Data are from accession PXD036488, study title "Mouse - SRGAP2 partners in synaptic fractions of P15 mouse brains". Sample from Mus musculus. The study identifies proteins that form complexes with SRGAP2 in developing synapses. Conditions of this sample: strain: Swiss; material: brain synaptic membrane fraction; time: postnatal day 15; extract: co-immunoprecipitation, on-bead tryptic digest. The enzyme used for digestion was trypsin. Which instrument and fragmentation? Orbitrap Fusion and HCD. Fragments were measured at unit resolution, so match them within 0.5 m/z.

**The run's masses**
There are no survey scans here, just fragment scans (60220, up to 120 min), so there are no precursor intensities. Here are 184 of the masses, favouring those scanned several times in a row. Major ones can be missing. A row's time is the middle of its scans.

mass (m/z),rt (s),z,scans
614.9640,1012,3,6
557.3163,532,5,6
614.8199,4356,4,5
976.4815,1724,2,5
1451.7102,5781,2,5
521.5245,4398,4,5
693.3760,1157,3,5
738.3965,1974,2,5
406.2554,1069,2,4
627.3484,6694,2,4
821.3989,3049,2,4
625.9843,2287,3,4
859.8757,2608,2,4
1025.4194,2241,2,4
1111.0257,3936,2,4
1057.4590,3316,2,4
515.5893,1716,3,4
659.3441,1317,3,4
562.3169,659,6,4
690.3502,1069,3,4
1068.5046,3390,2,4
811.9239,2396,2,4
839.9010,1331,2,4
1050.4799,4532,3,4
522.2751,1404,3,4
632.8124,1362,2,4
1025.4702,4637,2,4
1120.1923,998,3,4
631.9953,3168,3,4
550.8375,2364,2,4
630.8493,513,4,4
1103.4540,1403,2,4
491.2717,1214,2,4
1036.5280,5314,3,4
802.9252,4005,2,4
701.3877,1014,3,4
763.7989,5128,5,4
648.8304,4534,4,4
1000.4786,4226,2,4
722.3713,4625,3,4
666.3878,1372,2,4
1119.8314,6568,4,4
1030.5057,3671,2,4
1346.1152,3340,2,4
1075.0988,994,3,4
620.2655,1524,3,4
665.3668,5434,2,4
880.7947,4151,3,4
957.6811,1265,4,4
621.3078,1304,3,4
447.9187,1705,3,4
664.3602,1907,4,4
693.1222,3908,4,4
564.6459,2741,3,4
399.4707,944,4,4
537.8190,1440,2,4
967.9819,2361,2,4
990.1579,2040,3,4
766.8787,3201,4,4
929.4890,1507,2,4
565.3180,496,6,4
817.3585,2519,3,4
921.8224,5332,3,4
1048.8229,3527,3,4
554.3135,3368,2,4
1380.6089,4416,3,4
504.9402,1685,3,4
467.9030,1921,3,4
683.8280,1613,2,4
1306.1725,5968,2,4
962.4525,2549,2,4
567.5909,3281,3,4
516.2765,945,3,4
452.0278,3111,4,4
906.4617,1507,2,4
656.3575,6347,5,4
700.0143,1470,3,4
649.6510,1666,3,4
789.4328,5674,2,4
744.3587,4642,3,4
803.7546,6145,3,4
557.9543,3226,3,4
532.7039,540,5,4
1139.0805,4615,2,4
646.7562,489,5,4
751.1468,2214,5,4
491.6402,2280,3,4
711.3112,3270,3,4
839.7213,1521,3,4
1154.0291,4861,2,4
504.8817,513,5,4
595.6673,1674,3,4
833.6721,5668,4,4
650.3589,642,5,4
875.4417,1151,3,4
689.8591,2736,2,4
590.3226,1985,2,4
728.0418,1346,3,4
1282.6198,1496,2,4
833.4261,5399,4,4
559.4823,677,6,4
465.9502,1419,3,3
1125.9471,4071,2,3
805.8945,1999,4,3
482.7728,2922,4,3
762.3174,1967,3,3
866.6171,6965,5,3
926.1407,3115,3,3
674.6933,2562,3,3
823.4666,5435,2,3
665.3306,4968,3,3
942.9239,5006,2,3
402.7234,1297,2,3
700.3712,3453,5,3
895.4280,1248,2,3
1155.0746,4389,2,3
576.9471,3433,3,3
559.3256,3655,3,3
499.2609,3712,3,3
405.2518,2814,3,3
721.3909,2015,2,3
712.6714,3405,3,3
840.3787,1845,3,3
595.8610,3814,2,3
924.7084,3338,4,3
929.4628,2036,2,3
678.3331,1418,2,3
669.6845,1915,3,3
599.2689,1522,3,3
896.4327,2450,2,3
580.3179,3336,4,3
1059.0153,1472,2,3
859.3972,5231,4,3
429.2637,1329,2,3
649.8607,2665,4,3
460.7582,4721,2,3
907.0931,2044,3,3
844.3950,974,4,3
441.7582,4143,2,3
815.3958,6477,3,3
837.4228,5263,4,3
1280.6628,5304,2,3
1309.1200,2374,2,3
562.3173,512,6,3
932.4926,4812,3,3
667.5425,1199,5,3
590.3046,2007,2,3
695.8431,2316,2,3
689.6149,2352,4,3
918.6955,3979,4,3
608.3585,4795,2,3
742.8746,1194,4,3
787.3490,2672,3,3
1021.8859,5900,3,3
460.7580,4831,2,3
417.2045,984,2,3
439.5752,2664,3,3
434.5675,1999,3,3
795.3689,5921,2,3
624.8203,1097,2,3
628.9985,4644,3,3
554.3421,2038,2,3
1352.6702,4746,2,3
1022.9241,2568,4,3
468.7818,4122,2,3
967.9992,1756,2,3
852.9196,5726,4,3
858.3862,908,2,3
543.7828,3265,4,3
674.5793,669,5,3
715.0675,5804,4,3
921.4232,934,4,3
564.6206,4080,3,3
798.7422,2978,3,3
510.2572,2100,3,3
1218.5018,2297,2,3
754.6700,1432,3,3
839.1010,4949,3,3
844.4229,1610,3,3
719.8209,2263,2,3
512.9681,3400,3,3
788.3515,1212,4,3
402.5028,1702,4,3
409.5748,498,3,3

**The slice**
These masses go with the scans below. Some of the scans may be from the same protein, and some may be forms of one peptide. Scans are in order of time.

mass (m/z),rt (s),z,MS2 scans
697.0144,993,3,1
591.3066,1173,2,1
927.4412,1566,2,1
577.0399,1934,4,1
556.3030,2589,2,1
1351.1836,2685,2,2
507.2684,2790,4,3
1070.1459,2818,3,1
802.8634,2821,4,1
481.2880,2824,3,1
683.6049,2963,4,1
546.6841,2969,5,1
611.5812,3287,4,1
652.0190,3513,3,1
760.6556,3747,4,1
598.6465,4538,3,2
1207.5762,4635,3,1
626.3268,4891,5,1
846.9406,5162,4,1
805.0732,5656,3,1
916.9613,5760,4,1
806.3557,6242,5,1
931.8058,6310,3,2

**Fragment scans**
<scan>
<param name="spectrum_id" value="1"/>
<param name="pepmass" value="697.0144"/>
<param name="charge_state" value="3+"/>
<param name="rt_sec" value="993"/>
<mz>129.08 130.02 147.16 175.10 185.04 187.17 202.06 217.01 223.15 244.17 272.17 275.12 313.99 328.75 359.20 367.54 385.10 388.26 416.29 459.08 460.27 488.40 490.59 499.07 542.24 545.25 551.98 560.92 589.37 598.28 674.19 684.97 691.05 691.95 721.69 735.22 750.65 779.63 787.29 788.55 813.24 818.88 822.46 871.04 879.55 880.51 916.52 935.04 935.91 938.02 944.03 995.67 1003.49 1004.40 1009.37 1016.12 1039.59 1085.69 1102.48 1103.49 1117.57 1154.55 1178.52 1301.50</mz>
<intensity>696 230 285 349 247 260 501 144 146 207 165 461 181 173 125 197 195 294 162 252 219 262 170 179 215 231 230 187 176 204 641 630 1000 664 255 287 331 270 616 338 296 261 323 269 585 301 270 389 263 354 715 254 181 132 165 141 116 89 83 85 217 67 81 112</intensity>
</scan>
First choice: SNEDLRQQNSELEEKLR isolated at M+1 - 0.99
From: Golgin subfamily A member 2 (Golga2, Q921M4)
Ions assigned: {"175.10": "y1", "185.04": "b2-NH3", "202.06": "b2", "313.99": "b3-NH3", "416.29": "y3", "542.24": "b5-NH3", "545.25": "y4", "674.19": "y5", "691.05": "p-H2O+++", "787.29": "y6", "879.55": "y14++", "916.52": "y7", "944.03": "y15++", "1003.49": "y8", "1004.40": "y8 iso1", "1117.57": "y9", "1154.55": "b10-H2O", "1301.50": "b11"}

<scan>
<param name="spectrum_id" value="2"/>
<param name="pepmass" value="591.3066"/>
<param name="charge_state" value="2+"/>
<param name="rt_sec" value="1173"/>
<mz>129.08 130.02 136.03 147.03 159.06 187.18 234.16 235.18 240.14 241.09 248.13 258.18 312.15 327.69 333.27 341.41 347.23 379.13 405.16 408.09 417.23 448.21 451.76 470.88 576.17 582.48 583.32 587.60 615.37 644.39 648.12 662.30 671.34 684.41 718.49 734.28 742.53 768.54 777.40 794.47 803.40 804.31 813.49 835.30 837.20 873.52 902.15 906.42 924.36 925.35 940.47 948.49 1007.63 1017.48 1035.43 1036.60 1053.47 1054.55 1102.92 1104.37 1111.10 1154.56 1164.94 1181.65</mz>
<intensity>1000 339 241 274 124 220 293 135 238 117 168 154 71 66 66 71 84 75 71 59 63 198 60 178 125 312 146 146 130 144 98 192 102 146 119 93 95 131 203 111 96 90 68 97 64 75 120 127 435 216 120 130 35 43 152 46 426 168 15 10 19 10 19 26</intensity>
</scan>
First choice: KEFDVDTLSK - 0.99
From: Cortactin-binding protein 2 (Cttnbp2, B9EJA2)
Ions assigned: {"129.08": "y1-H2O", "147.03": "y1", "234.16": "y2", "240.14": "b2-H2O", "258.18": "b2", "347.23": "y3", "405.16": "b3", "448.21": "y4", "582.48": "p-H2O++", "662.30": "y6", "734.28": "b6", "777.40": "y7", "835.30": "b7", "906.42": "y8-H2O", "924.36": "y8", "925.35": "y8 iso1", "948.49": "b8", "1017.48": "b9-H2O", "1035.43": "b9", "1036.60": "b9 iso1", "1053.47": "y9", "1054.55": "y9 iso1"}

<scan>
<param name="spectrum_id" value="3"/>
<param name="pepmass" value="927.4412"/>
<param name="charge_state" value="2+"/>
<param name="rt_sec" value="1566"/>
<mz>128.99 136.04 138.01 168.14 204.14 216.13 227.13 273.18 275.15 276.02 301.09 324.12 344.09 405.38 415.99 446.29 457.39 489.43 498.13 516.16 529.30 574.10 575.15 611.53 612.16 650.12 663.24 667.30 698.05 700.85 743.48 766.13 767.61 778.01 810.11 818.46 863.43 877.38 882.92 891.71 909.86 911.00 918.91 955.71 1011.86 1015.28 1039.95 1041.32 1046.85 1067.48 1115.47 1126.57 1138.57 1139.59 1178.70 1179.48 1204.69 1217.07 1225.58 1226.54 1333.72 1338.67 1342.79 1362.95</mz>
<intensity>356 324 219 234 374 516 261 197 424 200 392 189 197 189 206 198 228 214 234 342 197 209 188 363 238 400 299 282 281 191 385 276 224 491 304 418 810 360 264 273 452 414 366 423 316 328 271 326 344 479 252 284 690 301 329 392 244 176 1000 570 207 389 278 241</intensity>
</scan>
First choice: SQDNALSASSETSSTLAGK - 0.99
From: Unconventional myosin-IXa (Myo9a, Q8C170)
Ions assigned: {"204.14": "y2", "216.13": "b2", "275.15": "y3", "489.43": "y5", "498.13": "b5-H2O", "516.16": "b5", "612.16": "b6-NH3", "663.24": "y7", "1067.48": "y11", "1138.57": "y12", "1139.59": "y12 iso1", "1225.58": "y13", "1226.54": "y13 iso1", "1338.67": "y14"}

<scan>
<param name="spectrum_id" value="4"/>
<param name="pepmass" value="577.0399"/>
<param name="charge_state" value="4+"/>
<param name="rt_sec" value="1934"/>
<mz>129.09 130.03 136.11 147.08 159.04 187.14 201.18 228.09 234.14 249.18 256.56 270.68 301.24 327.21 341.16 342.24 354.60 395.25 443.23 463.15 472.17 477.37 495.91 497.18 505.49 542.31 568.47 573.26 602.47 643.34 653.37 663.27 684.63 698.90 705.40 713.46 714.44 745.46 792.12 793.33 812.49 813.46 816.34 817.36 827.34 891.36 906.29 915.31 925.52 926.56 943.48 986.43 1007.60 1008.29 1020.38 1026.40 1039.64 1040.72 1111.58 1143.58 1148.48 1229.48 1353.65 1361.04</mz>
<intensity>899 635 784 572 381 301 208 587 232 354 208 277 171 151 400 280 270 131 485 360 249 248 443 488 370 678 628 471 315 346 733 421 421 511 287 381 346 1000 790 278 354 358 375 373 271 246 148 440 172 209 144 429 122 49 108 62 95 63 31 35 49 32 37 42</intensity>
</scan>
First choice: RANTPLYHGFKEVEENWSK - 0.99
From: E3 ubiquitin-protein ligase UBR4 (Ubr4, A2AN08)
Ions assigned: {"129.09": "a1 or y1-H2O", "136.11": "immonium Y", "147.08": "y1", "159.04": "immonium W", "228.09": "b2", "234.14": "y2", "270.68": "b5++", "327.21": "b6++", "443.23": "b4", "472.17": "b12+++", "477.37": "b8++", "505.49": "b13+++ or b9++", "643.34": "b11++", "653.37": "b6", "663.27": "y5", "745.46": "y12++", "816.34": "b7", "827.34": "y13++", "891.36": "y7", "925.52": "a8", "943.48": "b16++", "1020.38": "y8", "1039.64": "y17++", "1148.48": "y9"}

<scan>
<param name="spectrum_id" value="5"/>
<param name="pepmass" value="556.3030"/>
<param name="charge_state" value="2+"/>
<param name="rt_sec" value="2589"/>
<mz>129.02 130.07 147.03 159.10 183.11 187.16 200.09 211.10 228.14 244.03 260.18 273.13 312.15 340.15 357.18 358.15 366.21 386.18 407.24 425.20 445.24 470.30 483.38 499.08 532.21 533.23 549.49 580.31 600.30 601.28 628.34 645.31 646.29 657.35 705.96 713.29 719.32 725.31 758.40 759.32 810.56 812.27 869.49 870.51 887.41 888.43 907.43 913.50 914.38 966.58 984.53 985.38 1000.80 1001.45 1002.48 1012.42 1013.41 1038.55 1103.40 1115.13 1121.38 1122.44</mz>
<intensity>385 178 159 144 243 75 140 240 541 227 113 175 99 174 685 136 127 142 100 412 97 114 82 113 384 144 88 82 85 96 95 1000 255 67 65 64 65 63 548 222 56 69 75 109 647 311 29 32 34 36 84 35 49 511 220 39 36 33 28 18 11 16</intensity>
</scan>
First choice: (-17.03)-QALESDKLPK - 0.98
From: Hydrocephalus-inducing protein (Hydin, Q80W93)
Ions assigned: {"129.02": "y1-H2O", "147.03": "y1", "183.11": "b2", "244.03": "y2", "340.15": "y3-NH3", "357.18": "y3", "358.15": "y3 iso1", "407.24": "b4-H2O", "425.20": "b4", "483.38": "b9++", "600.30": "y5"}

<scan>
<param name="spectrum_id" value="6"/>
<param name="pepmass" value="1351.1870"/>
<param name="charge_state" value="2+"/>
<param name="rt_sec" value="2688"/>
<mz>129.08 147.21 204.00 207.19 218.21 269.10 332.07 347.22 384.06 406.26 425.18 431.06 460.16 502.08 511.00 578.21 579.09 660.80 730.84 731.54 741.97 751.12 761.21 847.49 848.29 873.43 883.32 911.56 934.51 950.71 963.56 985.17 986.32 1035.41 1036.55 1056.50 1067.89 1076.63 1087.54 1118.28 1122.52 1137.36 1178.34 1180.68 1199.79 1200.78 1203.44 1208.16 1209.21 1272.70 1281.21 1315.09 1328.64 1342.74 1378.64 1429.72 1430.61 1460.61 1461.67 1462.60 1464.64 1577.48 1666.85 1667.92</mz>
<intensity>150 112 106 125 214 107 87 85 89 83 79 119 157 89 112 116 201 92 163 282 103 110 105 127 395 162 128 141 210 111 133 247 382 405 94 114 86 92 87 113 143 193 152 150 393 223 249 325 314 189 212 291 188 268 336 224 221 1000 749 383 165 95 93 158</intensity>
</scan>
First choice: RSSTSQTVSTPAPEPVIDSTEAIEAK - 0.99
From: Nucleoprotein TPR (Tpr, F6ZDS4)
Ions assigned: {"129.08": "y1-H2O or a1", "147.21": "y1", "218.21": "y2", "347.22": "y3", "460.16": "y4", "847.49": "b8", "848.29": "y8", "934.51": "b9", "963.56": "y9", "1035.41": "b10", "1036.55": "b10 iso1", "1076.63": "y10", "1178.34": "b23++", "1272.70": "y12", "1429.72": "b14", "1430.61": "b14 iso1", "1666.85": "y16"}

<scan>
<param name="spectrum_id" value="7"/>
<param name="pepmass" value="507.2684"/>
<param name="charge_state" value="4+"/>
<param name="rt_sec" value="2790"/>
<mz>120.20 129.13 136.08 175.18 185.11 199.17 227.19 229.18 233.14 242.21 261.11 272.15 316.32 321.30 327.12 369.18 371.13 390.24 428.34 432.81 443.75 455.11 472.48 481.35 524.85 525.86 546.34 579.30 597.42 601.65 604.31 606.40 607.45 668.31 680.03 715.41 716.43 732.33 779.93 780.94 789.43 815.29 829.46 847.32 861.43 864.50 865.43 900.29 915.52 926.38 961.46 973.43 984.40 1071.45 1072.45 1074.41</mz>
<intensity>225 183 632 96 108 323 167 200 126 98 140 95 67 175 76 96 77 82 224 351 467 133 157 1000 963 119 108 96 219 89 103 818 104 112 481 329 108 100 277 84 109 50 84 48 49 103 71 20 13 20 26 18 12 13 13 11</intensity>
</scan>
First choice: LLAAVEAFYSPPSHDRPR - 0.99
From: Calcium homeostasis endoplasmic reticulum protein (Cherp, Q8CGZ0)
Ions assigned: {"120.20": "immonium F", "136.08": "immonium Y", "175.18": "y1", "199.17": "a2", "227.19": "b2", "272.15": "y2", "369.18": "b4", "428.34": "y3", "432.81": "y7++", "524.85": "y9++", "579.30": "b6-H2O", "597.42": "b6", "606.40": "y10++", "668.31": "b7", "680.03": "y11++", "715.41": "y12++", "779.93": "y13++", "815.29": "b8", "829.46": "y14++", "847.32": "y7-NH3", "864.50": "y7", "865.43": "y7 iso1", "900.29": "y16++", "961.46": "y8"}

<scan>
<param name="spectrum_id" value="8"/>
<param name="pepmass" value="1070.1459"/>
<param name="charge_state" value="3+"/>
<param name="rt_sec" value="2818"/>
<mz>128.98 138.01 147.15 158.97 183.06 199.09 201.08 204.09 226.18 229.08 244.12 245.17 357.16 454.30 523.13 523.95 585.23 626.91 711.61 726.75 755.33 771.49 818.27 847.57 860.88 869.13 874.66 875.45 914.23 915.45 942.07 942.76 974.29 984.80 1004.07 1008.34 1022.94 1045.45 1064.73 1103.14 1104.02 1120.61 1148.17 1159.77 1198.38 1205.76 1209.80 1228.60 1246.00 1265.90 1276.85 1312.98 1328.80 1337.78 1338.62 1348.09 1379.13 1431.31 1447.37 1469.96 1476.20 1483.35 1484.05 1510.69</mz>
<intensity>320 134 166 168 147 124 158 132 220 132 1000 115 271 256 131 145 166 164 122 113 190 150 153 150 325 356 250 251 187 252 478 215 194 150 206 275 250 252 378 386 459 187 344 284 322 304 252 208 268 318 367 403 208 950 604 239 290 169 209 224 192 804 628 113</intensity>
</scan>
First choice: RTREEEEDSTMEAGDQVSEDTVEMPLPK - 0.90
From: Nucleoprotein TPR (Tpr, F6ZDS4)
Ions assigned: {"128.98": "a1 or y1-H2O", "147.15": "y1", "226.18": "y2-H2O", "244.12": "y2", "357.16": "y3", "454.30": "y4", "523.13": "b8++", "585.23": "y5", "869.13": "b15++", "875.45": "b23+++", "984.80": "y26+++", "1045.45": "b8", "1148.17": "b20++", "1198.38": "b21++", "1228.60": "y11-NH3", "1312.98": "b23++", "1476.20": "y26++", "1483.35": "b26++"}

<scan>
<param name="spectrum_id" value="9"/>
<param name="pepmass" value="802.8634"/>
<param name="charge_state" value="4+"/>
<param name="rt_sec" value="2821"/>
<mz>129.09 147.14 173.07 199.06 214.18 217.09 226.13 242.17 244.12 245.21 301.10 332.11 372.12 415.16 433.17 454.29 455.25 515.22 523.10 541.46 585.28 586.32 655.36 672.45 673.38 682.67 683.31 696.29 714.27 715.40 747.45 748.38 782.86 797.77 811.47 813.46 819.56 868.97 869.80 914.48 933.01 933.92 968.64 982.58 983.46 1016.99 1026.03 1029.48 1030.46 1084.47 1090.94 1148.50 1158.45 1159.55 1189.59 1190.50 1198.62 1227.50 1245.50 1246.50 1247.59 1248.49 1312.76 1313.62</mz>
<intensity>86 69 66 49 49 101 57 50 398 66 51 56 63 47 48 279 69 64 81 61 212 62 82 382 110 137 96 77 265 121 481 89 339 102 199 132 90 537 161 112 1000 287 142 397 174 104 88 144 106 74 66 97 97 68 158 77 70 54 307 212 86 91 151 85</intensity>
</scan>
Same neutral mass as scan 8, at another charge and at about the same time. Shared peaks include scan 8's b8++, b15++, b21++, b23++, y1, y2, y4 and y5.
First choice: RTREEEEDSTMEAGDQVSEDTVEMPLPK - 0.99
From: Nucleoprotein TPR (Tpr, F6ZDS4)
Ions assigned: {"129.09": "a1 or y1-H2O", "147.14": "y1", "226.13": "y2-H2O", "244.12": "y2", "454.29": "y4", "455.25": "y4 iso1", "523.10": "b8++", "585.28": "y5", "586.32": "y5 iso1", "655.36": "b5-NH3 or b17+++", "672.45": "b5", "673.38": "b5 iso1", "682.67": "b11++", "696.29": "y6-H2O", "714.27": "y6", "715.40": "y6 iso1", "747.45": "b12++", "782.86": "b13++", "811.47": "b14++", "813.46": "y7", "868.97": "b15++", "914.48": "y8", "933.01": "b16++", "982.58": "b17++", "1016.99": "b18-H2O++", "1026.03": "b18++", "1029.48": "y9", "1030.46": "y9 iso1", "1090.94": "b19++", "1158.45": "y10", "1159.55": "y10 iso1", "1189.59": "b21-H2O++", "1198.62": "b21++", "1227.50": "y11-H2O", "1245.50": "y11", "1246.50": "y11 iso1", "1248.49": "b22++", "1312.76": "b23++"}

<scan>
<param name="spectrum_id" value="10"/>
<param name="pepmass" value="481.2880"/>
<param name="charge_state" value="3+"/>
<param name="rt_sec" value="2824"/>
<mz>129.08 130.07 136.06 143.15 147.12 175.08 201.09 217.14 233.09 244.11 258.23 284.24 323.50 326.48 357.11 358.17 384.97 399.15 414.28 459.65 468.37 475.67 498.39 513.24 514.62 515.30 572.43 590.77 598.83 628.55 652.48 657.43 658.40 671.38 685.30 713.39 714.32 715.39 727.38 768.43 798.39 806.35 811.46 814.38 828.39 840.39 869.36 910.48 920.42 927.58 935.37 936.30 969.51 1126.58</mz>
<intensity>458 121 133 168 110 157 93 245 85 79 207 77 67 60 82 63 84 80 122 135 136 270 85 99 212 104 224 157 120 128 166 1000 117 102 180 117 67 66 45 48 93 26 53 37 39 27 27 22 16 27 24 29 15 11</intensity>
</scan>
First choice: VKETGVTLVSRPR - 0.85 or KVETGVTLVSRPR - 0.15
These differ by one swap of neighbours.
From: Golgi-associated olfactory signaling regulator (Gfy, J3KML8)
Ions assigned, assuming the first: {"175.08": "y1", "258.23": "b5++ or y4++", "357.11": "b3", "475.67": "p-H2O+++", "498.39": "b5-NH3 or y4-NH3", "515.30": "y4 or b5", "598.83": "y11-H2O++", "727.38": "y6"}

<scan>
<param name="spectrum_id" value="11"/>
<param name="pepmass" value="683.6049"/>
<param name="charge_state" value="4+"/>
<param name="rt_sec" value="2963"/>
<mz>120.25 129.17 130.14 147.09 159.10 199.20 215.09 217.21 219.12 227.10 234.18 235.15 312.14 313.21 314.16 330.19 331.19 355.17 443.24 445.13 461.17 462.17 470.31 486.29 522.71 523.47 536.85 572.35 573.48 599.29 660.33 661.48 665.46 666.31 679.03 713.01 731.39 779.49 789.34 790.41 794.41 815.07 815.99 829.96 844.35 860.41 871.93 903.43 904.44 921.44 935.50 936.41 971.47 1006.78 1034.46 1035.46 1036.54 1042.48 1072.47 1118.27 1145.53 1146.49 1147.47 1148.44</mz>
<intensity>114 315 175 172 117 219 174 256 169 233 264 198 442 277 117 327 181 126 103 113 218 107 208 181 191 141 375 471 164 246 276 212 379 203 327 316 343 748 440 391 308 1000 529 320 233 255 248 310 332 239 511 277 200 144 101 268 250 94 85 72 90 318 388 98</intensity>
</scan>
First choice: YERELMLHAADVEALQAAKEQVSK isolated at M+2 - 0.80 or YERELMLHAADVEALQ(+0.98)AAKEQVSK isolated at M+1 - 0.20
Either deamidation, or the instrument picked a heavier isotope.
From: Nucleoprotein TPR (Tpr, F6ZDS4)
Ions assigned, assuming the first: {"129.17": "y1-H2O", "147.09": "y1", "217.21": "y2-NH3", "234.18": "y2", "443.24": "y4-H2O", "461.17": "y4", "536.85": "b8++", "572.35": "b9++ or y5-H2O", "665.46": "b11++", "779.49": "b13++", "789.34": "y7", "794.41": "y15++", "815.07": "b14++", "860.41": "y8", "871.93": "b15++", "935.50": "b7 or b16++", "971.47": "y9-NH3 or b17++", "1006.78": "b18++", "1072.47": "b8"}

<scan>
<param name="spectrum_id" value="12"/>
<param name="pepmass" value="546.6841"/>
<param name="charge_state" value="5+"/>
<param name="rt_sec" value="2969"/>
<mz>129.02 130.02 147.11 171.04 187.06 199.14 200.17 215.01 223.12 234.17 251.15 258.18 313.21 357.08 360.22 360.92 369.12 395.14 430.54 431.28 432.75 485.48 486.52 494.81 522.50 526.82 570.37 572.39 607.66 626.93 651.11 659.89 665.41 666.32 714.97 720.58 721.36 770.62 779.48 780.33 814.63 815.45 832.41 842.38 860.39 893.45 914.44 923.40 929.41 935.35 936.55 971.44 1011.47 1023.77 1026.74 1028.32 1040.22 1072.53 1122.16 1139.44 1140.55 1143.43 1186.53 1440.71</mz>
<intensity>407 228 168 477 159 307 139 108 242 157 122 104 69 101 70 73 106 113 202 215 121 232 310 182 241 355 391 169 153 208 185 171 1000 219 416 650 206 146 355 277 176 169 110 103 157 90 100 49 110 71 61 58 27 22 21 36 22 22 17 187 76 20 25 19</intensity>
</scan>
First choice: YERELMLHAADVEALQAAKEQVSK - 0.99
From: Nucleoprotein TPR (Tpr, F6ZDS4)
Ions assigned: {"129.02": "y1-H2O", "147.11": "y1", "234.17": "y2", "395.14": "y7++", "494.81": "y9++", "572.39": "b9++ or y5-H2O", "607.66": "b10++", "665.41": "b11++", "714.97": "b12++", "770.62": "b13-H2O++", "779.48": "b13++", "842.38": "y8-H2O", "860.39": "y8", "1072.53": "b8", "1143.43": "b9", "1186.53": "a10"}

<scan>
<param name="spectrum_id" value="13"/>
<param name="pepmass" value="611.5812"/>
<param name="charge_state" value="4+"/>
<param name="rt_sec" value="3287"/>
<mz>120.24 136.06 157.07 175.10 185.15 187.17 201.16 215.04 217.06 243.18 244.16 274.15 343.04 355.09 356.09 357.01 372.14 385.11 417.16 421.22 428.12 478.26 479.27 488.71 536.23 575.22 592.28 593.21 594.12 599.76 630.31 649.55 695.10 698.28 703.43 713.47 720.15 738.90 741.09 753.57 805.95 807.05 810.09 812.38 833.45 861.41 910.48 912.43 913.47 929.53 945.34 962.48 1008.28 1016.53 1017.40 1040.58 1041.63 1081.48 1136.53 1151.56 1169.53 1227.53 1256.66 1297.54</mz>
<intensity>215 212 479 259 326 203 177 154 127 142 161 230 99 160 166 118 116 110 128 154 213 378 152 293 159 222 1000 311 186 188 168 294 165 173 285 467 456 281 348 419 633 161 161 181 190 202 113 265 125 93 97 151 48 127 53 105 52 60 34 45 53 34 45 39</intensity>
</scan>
First choice: ALSQNRELKEQLAELQNGFVR - 0.99
From: Golgin subfamily A member 2 (Golga2, Q921M4)
Ions assigned: {"157.07": "a2 or y1-H2O", "175.10": "y1", "185.15": "b2", "244.16": "a3", "274.15": "y2", "417.16": "y7++", "421.22": "y3", "478.26": "y4", "479.27": "y4 iso1", "575.22": "y5-NH3", "592.28": "y5", "593.21": "y5 iso1", "649.55": "b11++", "703.43": "y6-NH3", "741.09": "b13++", "805.95": "b14++", "833.45": "y7", "912.43": "b8", "913.47": "b8 iso1", "962.48": "y8", "1016.53": "y9-NH3", "1017.40": "y9-NH3 iso1", "1040.58": "b9", "1041.63": "b9 iso1", "1151.56": "b10-H2O", "1169.53": "b10", "1256.66": "y11-H2O", "1297.54": "b11"}

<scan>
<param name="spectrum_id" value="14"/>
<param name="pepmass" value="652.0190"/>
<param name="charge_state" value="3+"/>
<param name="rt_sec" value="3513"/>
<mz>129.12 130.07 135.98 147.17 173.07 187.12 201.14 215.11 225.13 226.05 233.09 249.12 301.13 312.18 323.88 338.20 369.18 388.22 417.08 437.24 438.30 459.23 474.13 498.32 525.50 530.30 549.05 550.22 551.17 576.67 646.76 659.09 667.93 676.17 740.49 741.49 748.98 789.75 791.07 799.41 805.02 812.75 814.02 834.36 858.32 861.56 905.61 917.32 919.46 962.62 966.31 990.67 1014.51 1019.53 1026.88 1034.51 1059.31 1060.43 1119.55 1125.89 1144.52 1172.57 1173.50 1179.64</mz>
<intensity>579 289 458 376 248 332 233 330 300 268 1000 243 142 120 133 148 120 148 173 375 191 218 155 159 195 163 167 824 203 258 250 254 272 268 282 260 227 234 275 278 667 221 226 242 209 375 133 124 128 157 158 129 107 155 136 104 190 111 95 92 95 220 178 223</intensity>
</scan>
First choice: HSLVLPQGGVEEHGPAITL - 0.99
From: Partitioning defective 6 homolog gamma (Pard6g, Q9JK84)
Ions assigned: {"215.11": "y2-H2O", "225.13": "b2", "233.09": "y2", "338.20": "b3", "388.22": "b7++", "417.08": "y4 or b8++", "437.24": "b4", "550.22": "b5", "551.17": "b5 iso1", "805.02": "b16++", "861.56": "b17++", "966.31": "y9", "1179.64": "y12"}

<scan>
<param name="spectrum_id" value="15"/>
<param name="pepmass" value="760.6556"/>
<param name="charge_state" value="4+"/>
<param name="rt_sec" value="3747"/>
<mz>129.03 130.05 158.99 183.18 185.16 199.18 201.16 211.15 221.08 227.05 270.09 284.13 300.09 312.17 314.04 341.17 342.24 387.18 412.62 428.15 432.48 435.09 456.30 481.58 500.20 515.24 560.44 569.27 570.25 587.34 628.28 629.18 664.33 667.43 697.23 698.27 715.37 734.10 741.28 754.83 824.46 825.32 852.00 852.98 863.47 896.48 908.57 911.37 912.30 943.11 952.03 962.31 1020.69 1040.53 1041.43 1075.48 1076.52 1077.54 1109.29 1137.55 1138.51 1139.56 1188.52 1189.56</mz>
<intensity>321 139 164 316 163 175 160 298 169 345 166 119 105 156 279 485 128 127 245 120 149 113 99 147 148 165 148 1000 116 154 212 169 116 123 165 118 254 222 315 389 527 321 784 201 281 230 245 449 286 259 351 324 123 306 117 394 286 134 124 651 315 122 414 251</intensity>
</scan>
First choice: RASGQSFEVILKSPSDLSPESPVLSSPPK - 0.99
From: Stathmin-3 (Stmn3, O70166)
Ions assigned: {"129.03": "a1 or y1-H2O", "211.15": "b2-NH3", "227.05": "y2-NH3", "341.17": "y3", "428.15": "y4", "456.30": "y9++", "500.20": "b5", "515.24": "y5", "569.27": "b6-H2O or y11++", "587.34": "b6", "628.28": "y6", "824.46": "y8", "825.32": "y8 iso1", "852.00": "b16++", "863.47": "b8", "908.57": "b17++", "911.37": "y9", "912.30": "y9 iso1", "943.11": "b18-H2O++", "952.03": "b18++", "1040.53": "y10", "1041.43": "y10 iso1", "1075.48": "b10", "1076.52": "b10 iso1", "1137.55": "y11", "1138.51": "y11 iso1", "1188.52": "b11", "1189.56": "b11 iso1"}

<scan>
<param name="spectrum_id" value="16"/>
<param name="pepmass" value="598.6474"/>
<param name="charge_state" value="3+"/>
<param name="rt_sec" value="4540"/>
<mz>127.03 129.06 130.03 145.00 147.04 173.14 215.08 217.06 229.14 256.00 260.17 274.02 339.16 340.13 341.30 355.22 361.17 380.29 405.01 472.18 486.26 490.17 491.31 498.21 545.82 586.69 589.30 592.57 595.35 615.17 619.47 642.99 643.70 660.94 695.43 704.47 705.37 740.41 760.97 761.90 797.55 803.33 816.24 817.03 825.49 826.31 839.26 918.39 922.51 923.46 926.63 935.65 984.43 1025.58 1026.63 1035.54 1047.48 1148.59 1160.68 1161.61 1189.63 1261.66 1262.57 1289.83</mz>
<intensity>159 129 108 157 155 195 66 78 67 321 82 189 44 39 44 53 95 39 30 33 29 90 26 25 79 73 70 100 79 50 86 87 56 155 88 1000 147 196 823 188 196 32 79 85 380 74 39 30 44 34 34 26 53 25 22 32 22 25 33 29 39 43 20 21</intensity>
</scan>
First choice: GSELSERIEGFVETLK - 0.99
From: Translation initiation factor eIF2B subunit beta (Eif2b2, Q99LD9)
Ions assigned: {"127.03": "b2-H2O", "129.06": "y1-H2O", "145.00": "b2", "147.04": "y1", "256.00": "b3-H2O", "260.17": "y2", "274.02": "b3", "361.17": "y3", "380.29": "b7++", "472.18": "y4-H2O", "490.17": "y4", "491.31": "y4 iso1", "589.30": "y5", "592.57": "p-H2O+++", "660.94": "y11++", "695.43": "y12-H2O++", "704.47": "y12++", "760.97": "y13++", "825.49": "y14++", "922.51": "y8", "984.43": "b9-NH3", "1035.54": "y9"}

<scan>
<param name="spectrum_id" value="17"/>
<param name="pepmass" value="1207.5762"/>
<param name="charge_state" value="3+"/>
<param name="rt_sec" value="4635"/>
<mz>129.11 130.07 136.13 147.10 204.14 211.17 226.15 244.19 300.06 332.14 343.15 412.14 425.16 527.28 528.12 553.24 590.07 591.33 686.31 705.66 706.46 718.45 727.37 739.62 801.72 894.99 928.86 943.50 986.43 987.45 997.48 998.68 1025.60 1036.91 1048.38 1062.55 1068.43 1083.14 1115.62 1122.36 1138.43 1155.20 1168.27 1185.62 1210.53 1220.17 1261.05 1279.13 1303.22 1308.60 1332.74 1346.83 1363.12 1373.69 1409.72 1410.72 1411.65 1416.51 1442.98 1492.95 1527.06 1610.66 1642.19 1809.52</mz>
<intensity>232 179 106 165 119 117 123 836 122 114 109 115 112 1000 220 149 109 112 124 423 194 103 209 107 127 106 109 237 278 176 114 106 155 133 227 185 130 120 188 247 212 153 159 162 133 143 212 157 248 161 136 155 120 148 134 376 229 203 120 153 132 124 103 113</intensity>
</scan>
First choice: HVIQIESAEDWTAEEATNADPQAQGAMSLPSVPK - 0.90
From: C2 calcium-dependent domain-containing protein 4C (C2cd4c, Q5HZI2)
Ions assigned: {"129.11": "y1-H2O", "147.10": "y1", "226.15": "y2-H2O", "244.19": "y2", "332.14": "b3-H2O", "343.15": "y3", "412.14": "y4-H2O", "527.28": "y5", "528.12": "y5 iso1", "591.33": "b5", "705.66": "b12++ or y14++", "727.37": "y7", "986.43": "y10", "987.45": "y10 iso1", "997.48": "y20-H2O++", "1048.38": "b19++", "1185.62": "y12", "1308.60": "b11", "1346.83": "b25++", "1363.12": "y26-H2O++", "1409.72": "b12", "1410.72": "y14", "1411.65": "y14 iso1"}

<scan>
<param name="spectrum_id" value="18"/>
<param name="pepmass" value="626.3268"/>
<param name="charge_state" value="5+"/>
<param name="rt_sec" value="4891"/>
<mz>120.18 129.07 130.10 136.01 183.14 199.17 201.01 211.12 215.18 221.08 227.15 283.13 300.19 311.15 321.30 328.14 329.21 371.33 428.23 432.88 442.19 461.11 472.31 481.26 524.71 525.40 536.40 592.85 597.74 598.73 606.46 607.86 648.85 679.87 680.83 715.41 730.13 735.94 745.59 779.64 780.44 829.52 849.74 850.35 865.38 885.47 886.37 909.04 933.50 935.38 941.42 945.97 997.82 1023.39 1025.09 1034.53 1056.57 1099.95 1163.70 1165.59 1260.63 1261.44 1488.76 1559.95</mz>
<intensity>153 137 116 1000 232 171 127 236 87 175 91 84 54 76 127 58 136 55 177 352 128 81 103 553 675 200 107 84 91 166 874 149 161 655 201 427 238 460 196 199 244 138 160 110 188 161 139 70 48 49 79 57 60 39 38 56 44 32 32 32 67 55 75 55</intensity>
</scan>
Compared with scan 7, this peptide measures about 1101.55 Da heavier. Shared peaks include scan 7's y3, y7++, y9++, y10++, y11++, y12++ and y14++.
First choice: LPPPMPPSERLLAAVEAFYSPPSHDRPR - 0.99
From: Calcium homeostasis endoplasmic reticulum protein (Cherp, Q8CGZ0)
Ions assigned: {"120.18": "immonium F", "136.01": "immonium Y", "183.14": "a2", "211.12": "b2", "428.23": "y3", "432.88": "y7++", "481.26": "y8++", "524.71": "y9++", "536.40": "b5", "606.46": "y10++", "679.87": "y11++", "715.41": "y12++", "730.13": "b7", "735.94": "b14++", "829.52": "y14++", "849.74": "b16++", "865.38": "y15++", "885.47": "b17++"}

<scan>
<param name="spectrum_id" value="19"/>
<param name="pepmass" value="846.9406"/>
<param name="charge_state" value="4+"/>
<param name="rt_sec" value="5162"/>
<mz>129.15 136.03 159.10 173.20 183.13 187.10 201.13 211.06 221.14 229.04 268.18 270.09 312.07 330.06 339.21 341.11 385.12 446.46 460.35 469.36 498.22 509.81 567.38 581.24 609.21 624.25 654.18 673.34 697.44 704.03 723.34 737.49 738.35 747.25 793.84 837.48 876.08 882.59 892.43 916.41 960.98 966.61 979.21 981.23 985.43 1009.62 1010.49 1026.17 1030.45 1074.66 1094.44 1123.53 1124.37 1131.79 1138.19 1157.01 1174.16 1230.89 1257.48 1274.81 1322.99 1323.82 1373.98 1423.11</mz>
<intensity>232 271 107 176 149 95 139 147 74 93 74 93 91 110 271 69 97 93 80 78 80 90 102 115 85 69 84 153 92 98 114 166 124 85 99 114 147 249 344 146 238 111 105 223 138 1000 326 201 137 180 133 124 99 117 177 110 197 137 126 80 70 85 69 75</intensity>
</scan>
First choice: SLPLQPGMVITVEPGIYIPEDDRDAPEKFR isolated at M+2 - 0.90
From: Xaa-Pro aminopeptidase 3 (Xpnpep3, B7ZMP1)
Ions assigned: {"136.03": "immonium Y", "173.20": "a2", "183.13": "b2-H2O", "201.13": "b2", "270.09": "a3 or b5++", "567.38": "y9++", "747.25": "y6", "876.08": "y14++", "960.98": "y16++", "1009.62": "y17++", "1123.53": "y19++", "1174.16": "y20++ or b22-H2O++", "1230.89": "y21++", "1373.98": "y24++", "1423.11": "y25++"}

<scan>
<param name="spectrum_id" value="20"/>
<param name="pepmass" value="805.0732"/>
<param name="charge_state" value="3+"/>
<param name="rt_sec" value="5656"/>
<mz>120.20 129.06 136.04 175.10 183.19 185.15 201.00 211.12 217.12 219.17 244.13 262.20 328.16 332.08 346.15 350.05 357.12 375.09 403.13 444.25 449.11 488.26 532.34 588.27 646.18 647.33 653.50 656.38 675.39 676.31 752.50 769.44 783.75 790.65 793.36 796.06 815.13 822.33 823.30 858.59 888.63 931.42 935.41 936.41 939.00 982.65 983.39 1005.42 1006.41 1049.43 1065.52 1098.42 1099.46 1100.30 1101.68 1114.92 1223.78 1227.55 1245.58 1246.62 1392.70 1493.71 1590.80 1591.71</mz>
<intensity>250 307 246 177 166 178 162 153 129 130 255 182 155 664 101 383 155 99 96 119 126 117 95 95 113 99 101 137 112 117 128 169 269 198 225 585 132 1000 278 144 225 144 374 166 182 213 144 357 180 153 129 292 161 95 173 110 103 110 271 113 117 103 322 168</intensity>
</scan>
First choice: DSFVSSSLPTFFYIPHQEALK - 0.99
From: Unconventional myosin-IXa (Myo9a, Q8C170)
Ions assigned: {"129.06": "y1-H2O", "136.04": "immonium Y", "175.10": "a2", "332.08": "b3-H2O", "350.05": "b3", "449.11": "b4", "588.27": "y5", "796.06": "y13++", "822.33": "y7", "935.41": "y8", "936.41": "y8 iso1", "983.39": "y17++", "1098.42": "y9", "1099.46": "y9 iso1", "1227.55": "y10-H2O", "1245.58": "y10", "1246.62": "y10 iso1", "1392.70": "y11", "1493.71": "y12", "1590.80": "y13"}

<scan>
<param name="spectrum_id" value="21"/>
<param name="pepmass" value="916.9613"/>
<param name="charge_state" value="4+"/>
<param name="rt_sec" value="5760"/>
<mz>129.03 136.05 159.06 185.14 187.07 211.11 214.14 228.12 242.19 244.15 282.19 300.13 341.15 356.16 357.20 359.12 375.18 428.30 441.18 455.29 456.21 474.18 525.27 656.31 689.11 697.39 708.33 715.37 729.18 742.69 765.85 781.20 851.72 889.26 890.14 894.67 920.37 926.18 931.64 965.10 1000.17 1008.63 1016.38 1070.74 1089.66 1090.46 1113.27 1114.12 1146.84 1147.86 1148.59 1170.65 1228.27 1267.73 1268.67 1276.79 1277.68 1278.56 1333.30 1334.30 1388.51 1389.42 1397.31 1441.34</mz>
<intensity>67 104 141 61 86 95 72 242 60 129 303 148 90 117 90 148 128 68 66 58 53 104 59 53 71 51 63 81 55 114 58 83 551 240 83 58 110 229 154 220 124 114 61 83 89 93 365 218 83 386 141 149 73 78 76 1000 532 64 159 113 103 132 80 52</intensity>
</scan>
First choice: VSIVGWMVQLPDDPEHPDIFQLNNPDKGNVYK - 0.99
From: Ras-specific guanine nucleotide-releasing factor RalGPS1 (Ralgps1, A2AR50)
Ions assigned: {"136.05": "immonium Y", "187.07": "b2", "300.13": "b3", "708.33": "y6", "851.72": "y22+++", "889.26": "y23+++", "920.37": "y8", "931.64": "y16++ or y24+++", "1000.17": "b9 or y17++", "1008.63": "b18++ or y26+++", "1016.38": "y9-H2O", "1089.66": "y28+++", "1113.27": "b10 or y19++", "1170.65": "y20++", "1228.27": "y21++", "1276.79": "y22++", "1333.30": "y23++", "1389.42": "y12", "1397.31": "y24++"}

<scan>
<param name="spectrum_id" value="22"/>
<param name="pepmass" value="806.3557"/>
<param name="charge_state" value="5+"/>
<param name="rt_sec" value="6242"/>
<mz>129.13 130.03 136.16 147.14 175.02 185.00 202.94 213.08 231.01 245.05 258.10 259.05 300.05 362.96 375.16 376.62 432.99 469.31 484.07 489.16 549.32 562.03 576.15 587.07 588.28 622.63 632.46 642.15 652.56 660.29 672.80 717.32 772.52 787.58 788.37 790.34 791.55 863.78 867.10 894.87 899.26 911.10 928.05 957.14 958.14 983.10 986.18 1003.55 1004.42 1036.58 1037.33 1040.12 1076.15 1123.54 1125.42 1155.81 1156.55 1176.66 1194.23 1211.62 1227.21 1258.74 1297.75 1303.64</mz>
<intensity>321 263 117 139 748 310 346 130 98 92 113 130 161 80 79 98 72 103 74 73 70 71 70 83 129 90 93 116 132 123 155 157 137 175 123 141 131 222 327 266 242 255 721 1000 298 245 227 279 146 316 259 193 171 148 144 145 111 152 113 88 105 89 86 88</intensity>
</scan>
First choice: DSDDEEEVVHVDRDHFMDEFFEQVEEIRGCIEK isolated at M+2 - 0.99
From: Syntaxin-1B (Stx1b, P61264)
Ions assigned: {"129.13": "y1-H2O", "147.14": "y1", "175.02": "a2", "185.00": "b2-H2O", "202.94": "b2", "258.10": "y2-H2O", "259.05": "y2-NH3", "300.05": "b3-H2O", "432.99": "b4", "549.32": "y5", "562.03": "b5", "588.28": "y10++", "652.56": "y11++", "986.18": "y16++", "1036.58": "y25+++", "1125.42": "y18++", "1155.81": "y28+++", "1297.75": "b21++", "1303.64": "y11"}

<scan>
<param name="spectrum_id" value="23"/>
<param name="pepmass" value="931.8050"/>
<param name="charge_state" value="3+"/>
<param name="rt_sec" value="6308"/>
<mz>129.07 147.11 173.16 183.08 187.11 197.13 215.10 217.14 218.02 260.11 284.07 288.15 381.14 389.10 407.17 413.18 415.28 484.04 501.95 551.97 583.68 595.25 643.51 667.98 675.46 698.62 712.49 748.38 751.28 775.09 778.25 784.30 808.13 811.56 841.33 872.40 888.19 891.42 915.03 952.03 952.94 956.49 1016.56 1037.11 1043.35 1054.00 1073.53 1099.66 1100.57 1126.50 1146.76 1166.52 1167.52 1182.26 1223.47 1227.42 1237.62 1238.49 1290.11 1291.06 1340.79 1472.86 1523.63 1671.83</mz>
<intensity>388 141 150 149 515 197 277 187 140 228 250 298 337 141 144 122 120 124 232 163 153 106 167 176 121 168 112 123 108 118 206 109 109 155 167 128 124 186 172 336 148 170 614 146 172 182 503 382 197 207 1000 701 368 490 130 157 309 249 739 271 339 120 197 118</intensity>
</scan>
First choice: LTSEAFIETMFASKAPIDEAFLYAK - 0.99
From: Xaa-Pro aminopeptidase 3 (Xpnpep3, B7ZMP1)
Ions assigned: {"129.07": "y1-H2O", "147.11": "y1", "187.11": "a2", "197.13": "b2-H2O", "215.10": "b2", "284.07": "b3-H2O", "381.14": "y3", "413.18": "b4-H2O", "583.68": "y10++", "841.33": "y7", "891.42": "b8", "952.03": "y17++", "956.49": "y8", "1016.56": "y18++", "1073.53": "y19++", "1146.76": "y20++", "1166.52": "y10", "1167.52": "y10 iso1", "1182.26": "y21++", "1237.62": "y11", "1238.49": "y11 iso1", "1290.11": "y23++", "1340.79": "y24++", "1523.63": "y14"}

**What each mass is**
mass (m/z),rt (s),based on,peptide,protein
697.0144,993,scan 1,SNEDLRQQNSELEEKLR isolated at M+1,Golga2
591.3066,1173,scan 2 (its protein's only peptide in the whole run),KEFDVDTLSK,Cttnbp2 (rests on one peptide)
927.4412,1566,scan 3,SQDNALSASSETSSTLAGK,Myo9a
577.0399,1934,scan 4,RANTPLYHGFKEVEENWSK,Ubr4
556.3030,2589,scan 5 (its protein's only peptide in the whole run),(-17.03)-QALESDKLPK,Hydin (rests on one peptide)
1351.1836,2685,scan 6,RSSTSQTVSTPAPEPVIDSTEAIEAK,Tpr
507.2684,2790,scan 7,LLAAVEAFYSPPSHDRPR,Cherp
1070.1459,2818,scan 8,RTREEEEDSTMEAGDQVSEDTVEMPLPK,Tpr
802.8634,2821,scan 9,RTREEEEDSTMEAGDQVSEDTVEMPLPK,Tpr
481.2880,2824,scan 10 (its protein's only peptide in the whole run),VKETGVTLVSRPR,Gfy (rests on one peptide)
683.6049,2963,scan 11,YERELMLHAADVEALQAAKEQVSK isolated at M+2 (uncertain),Tpr
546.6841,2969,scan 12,YERELMLHAADVEALQAAKEQVSK,Tpr
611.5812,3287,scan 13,ALSQNRELKEQLAELQNGFVR,Golga2
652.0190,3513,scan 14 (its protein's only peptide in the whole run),HSLVLPQGGVEEHGPAITL,Pard6g (rests on one peptide)
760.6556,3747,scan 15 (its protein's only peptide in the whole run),RASGQSFEVILKSPSDLSPESPVLSSPPK,Stmn3 (rests on one peptide)
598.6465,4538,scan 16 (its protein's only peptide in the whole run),GSELSERIEGFVETLK,Eif2b2 (rests on one peptide)
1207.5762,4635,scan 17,HVIQIESAEDWTAEEATNADPQAQGAMSLPSVPK,C2cd4c
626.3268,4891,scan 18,LPPPMPPSERLLAAVEAFYSPPSHDRPR,Cherp
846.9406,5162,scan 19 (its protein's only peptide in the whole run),SLPLQPGMVITVEPGIYIPEDDRDAPEKFR isolated at M+2,Xpnpep3 (rests on one peptide)
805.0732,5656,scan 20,DSFVSSSLPTFFYIPHQEALK,Myo9a
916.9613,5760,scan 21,VSIVGWMVQLPDDPEHPDIFQLNNPDKGNVYK,Ralgps1
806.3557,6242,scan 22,DSDDEEEVVHVDRDHFMDEFFEQVEEIRGCIEK isolated at M+2,Stx1b
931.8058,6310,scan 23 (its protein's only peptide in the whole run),LTSEAFIETMFASKAPIDEAFLYAK,Xpnpep3 (rests on one peptide)

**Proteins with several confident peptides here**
- Scans 1 and 13: 2 peptides of Golgin subfamily A member 2 (Golga2, Q921M4). These scans cover residues 306-322 and 538-558 of its 999 residues.
- Scans 3 and 20: 2 peptides of Unconventional myosin-IXa (Myo9a, Q8C170). These scans cover residues 1368-1386 and 1419-1439 of its 2542 residues.
- Scans 6, 8, 9, 11 and 12: 3 peptides of Nucleoprotein TPR (Tpr, F6ZDS4). These scans cover residues 718-743, 1156-1179 and 1900-1927 of its 2431 residues.
- Scans 7 and 18: 2 peptides of Calcium homeostasis endoplasmic reticulum protein (Cherp, Q8CGZ0). These scans cover residues 685-712 of its 936 residues.
- Scans 19 and 23: 2 peptides of Xaa-Pro aminopeptidase 3 (Xpnpep3, B7ZMP1). These scans cover residues 261-285 and 438-467 of its 506 residues.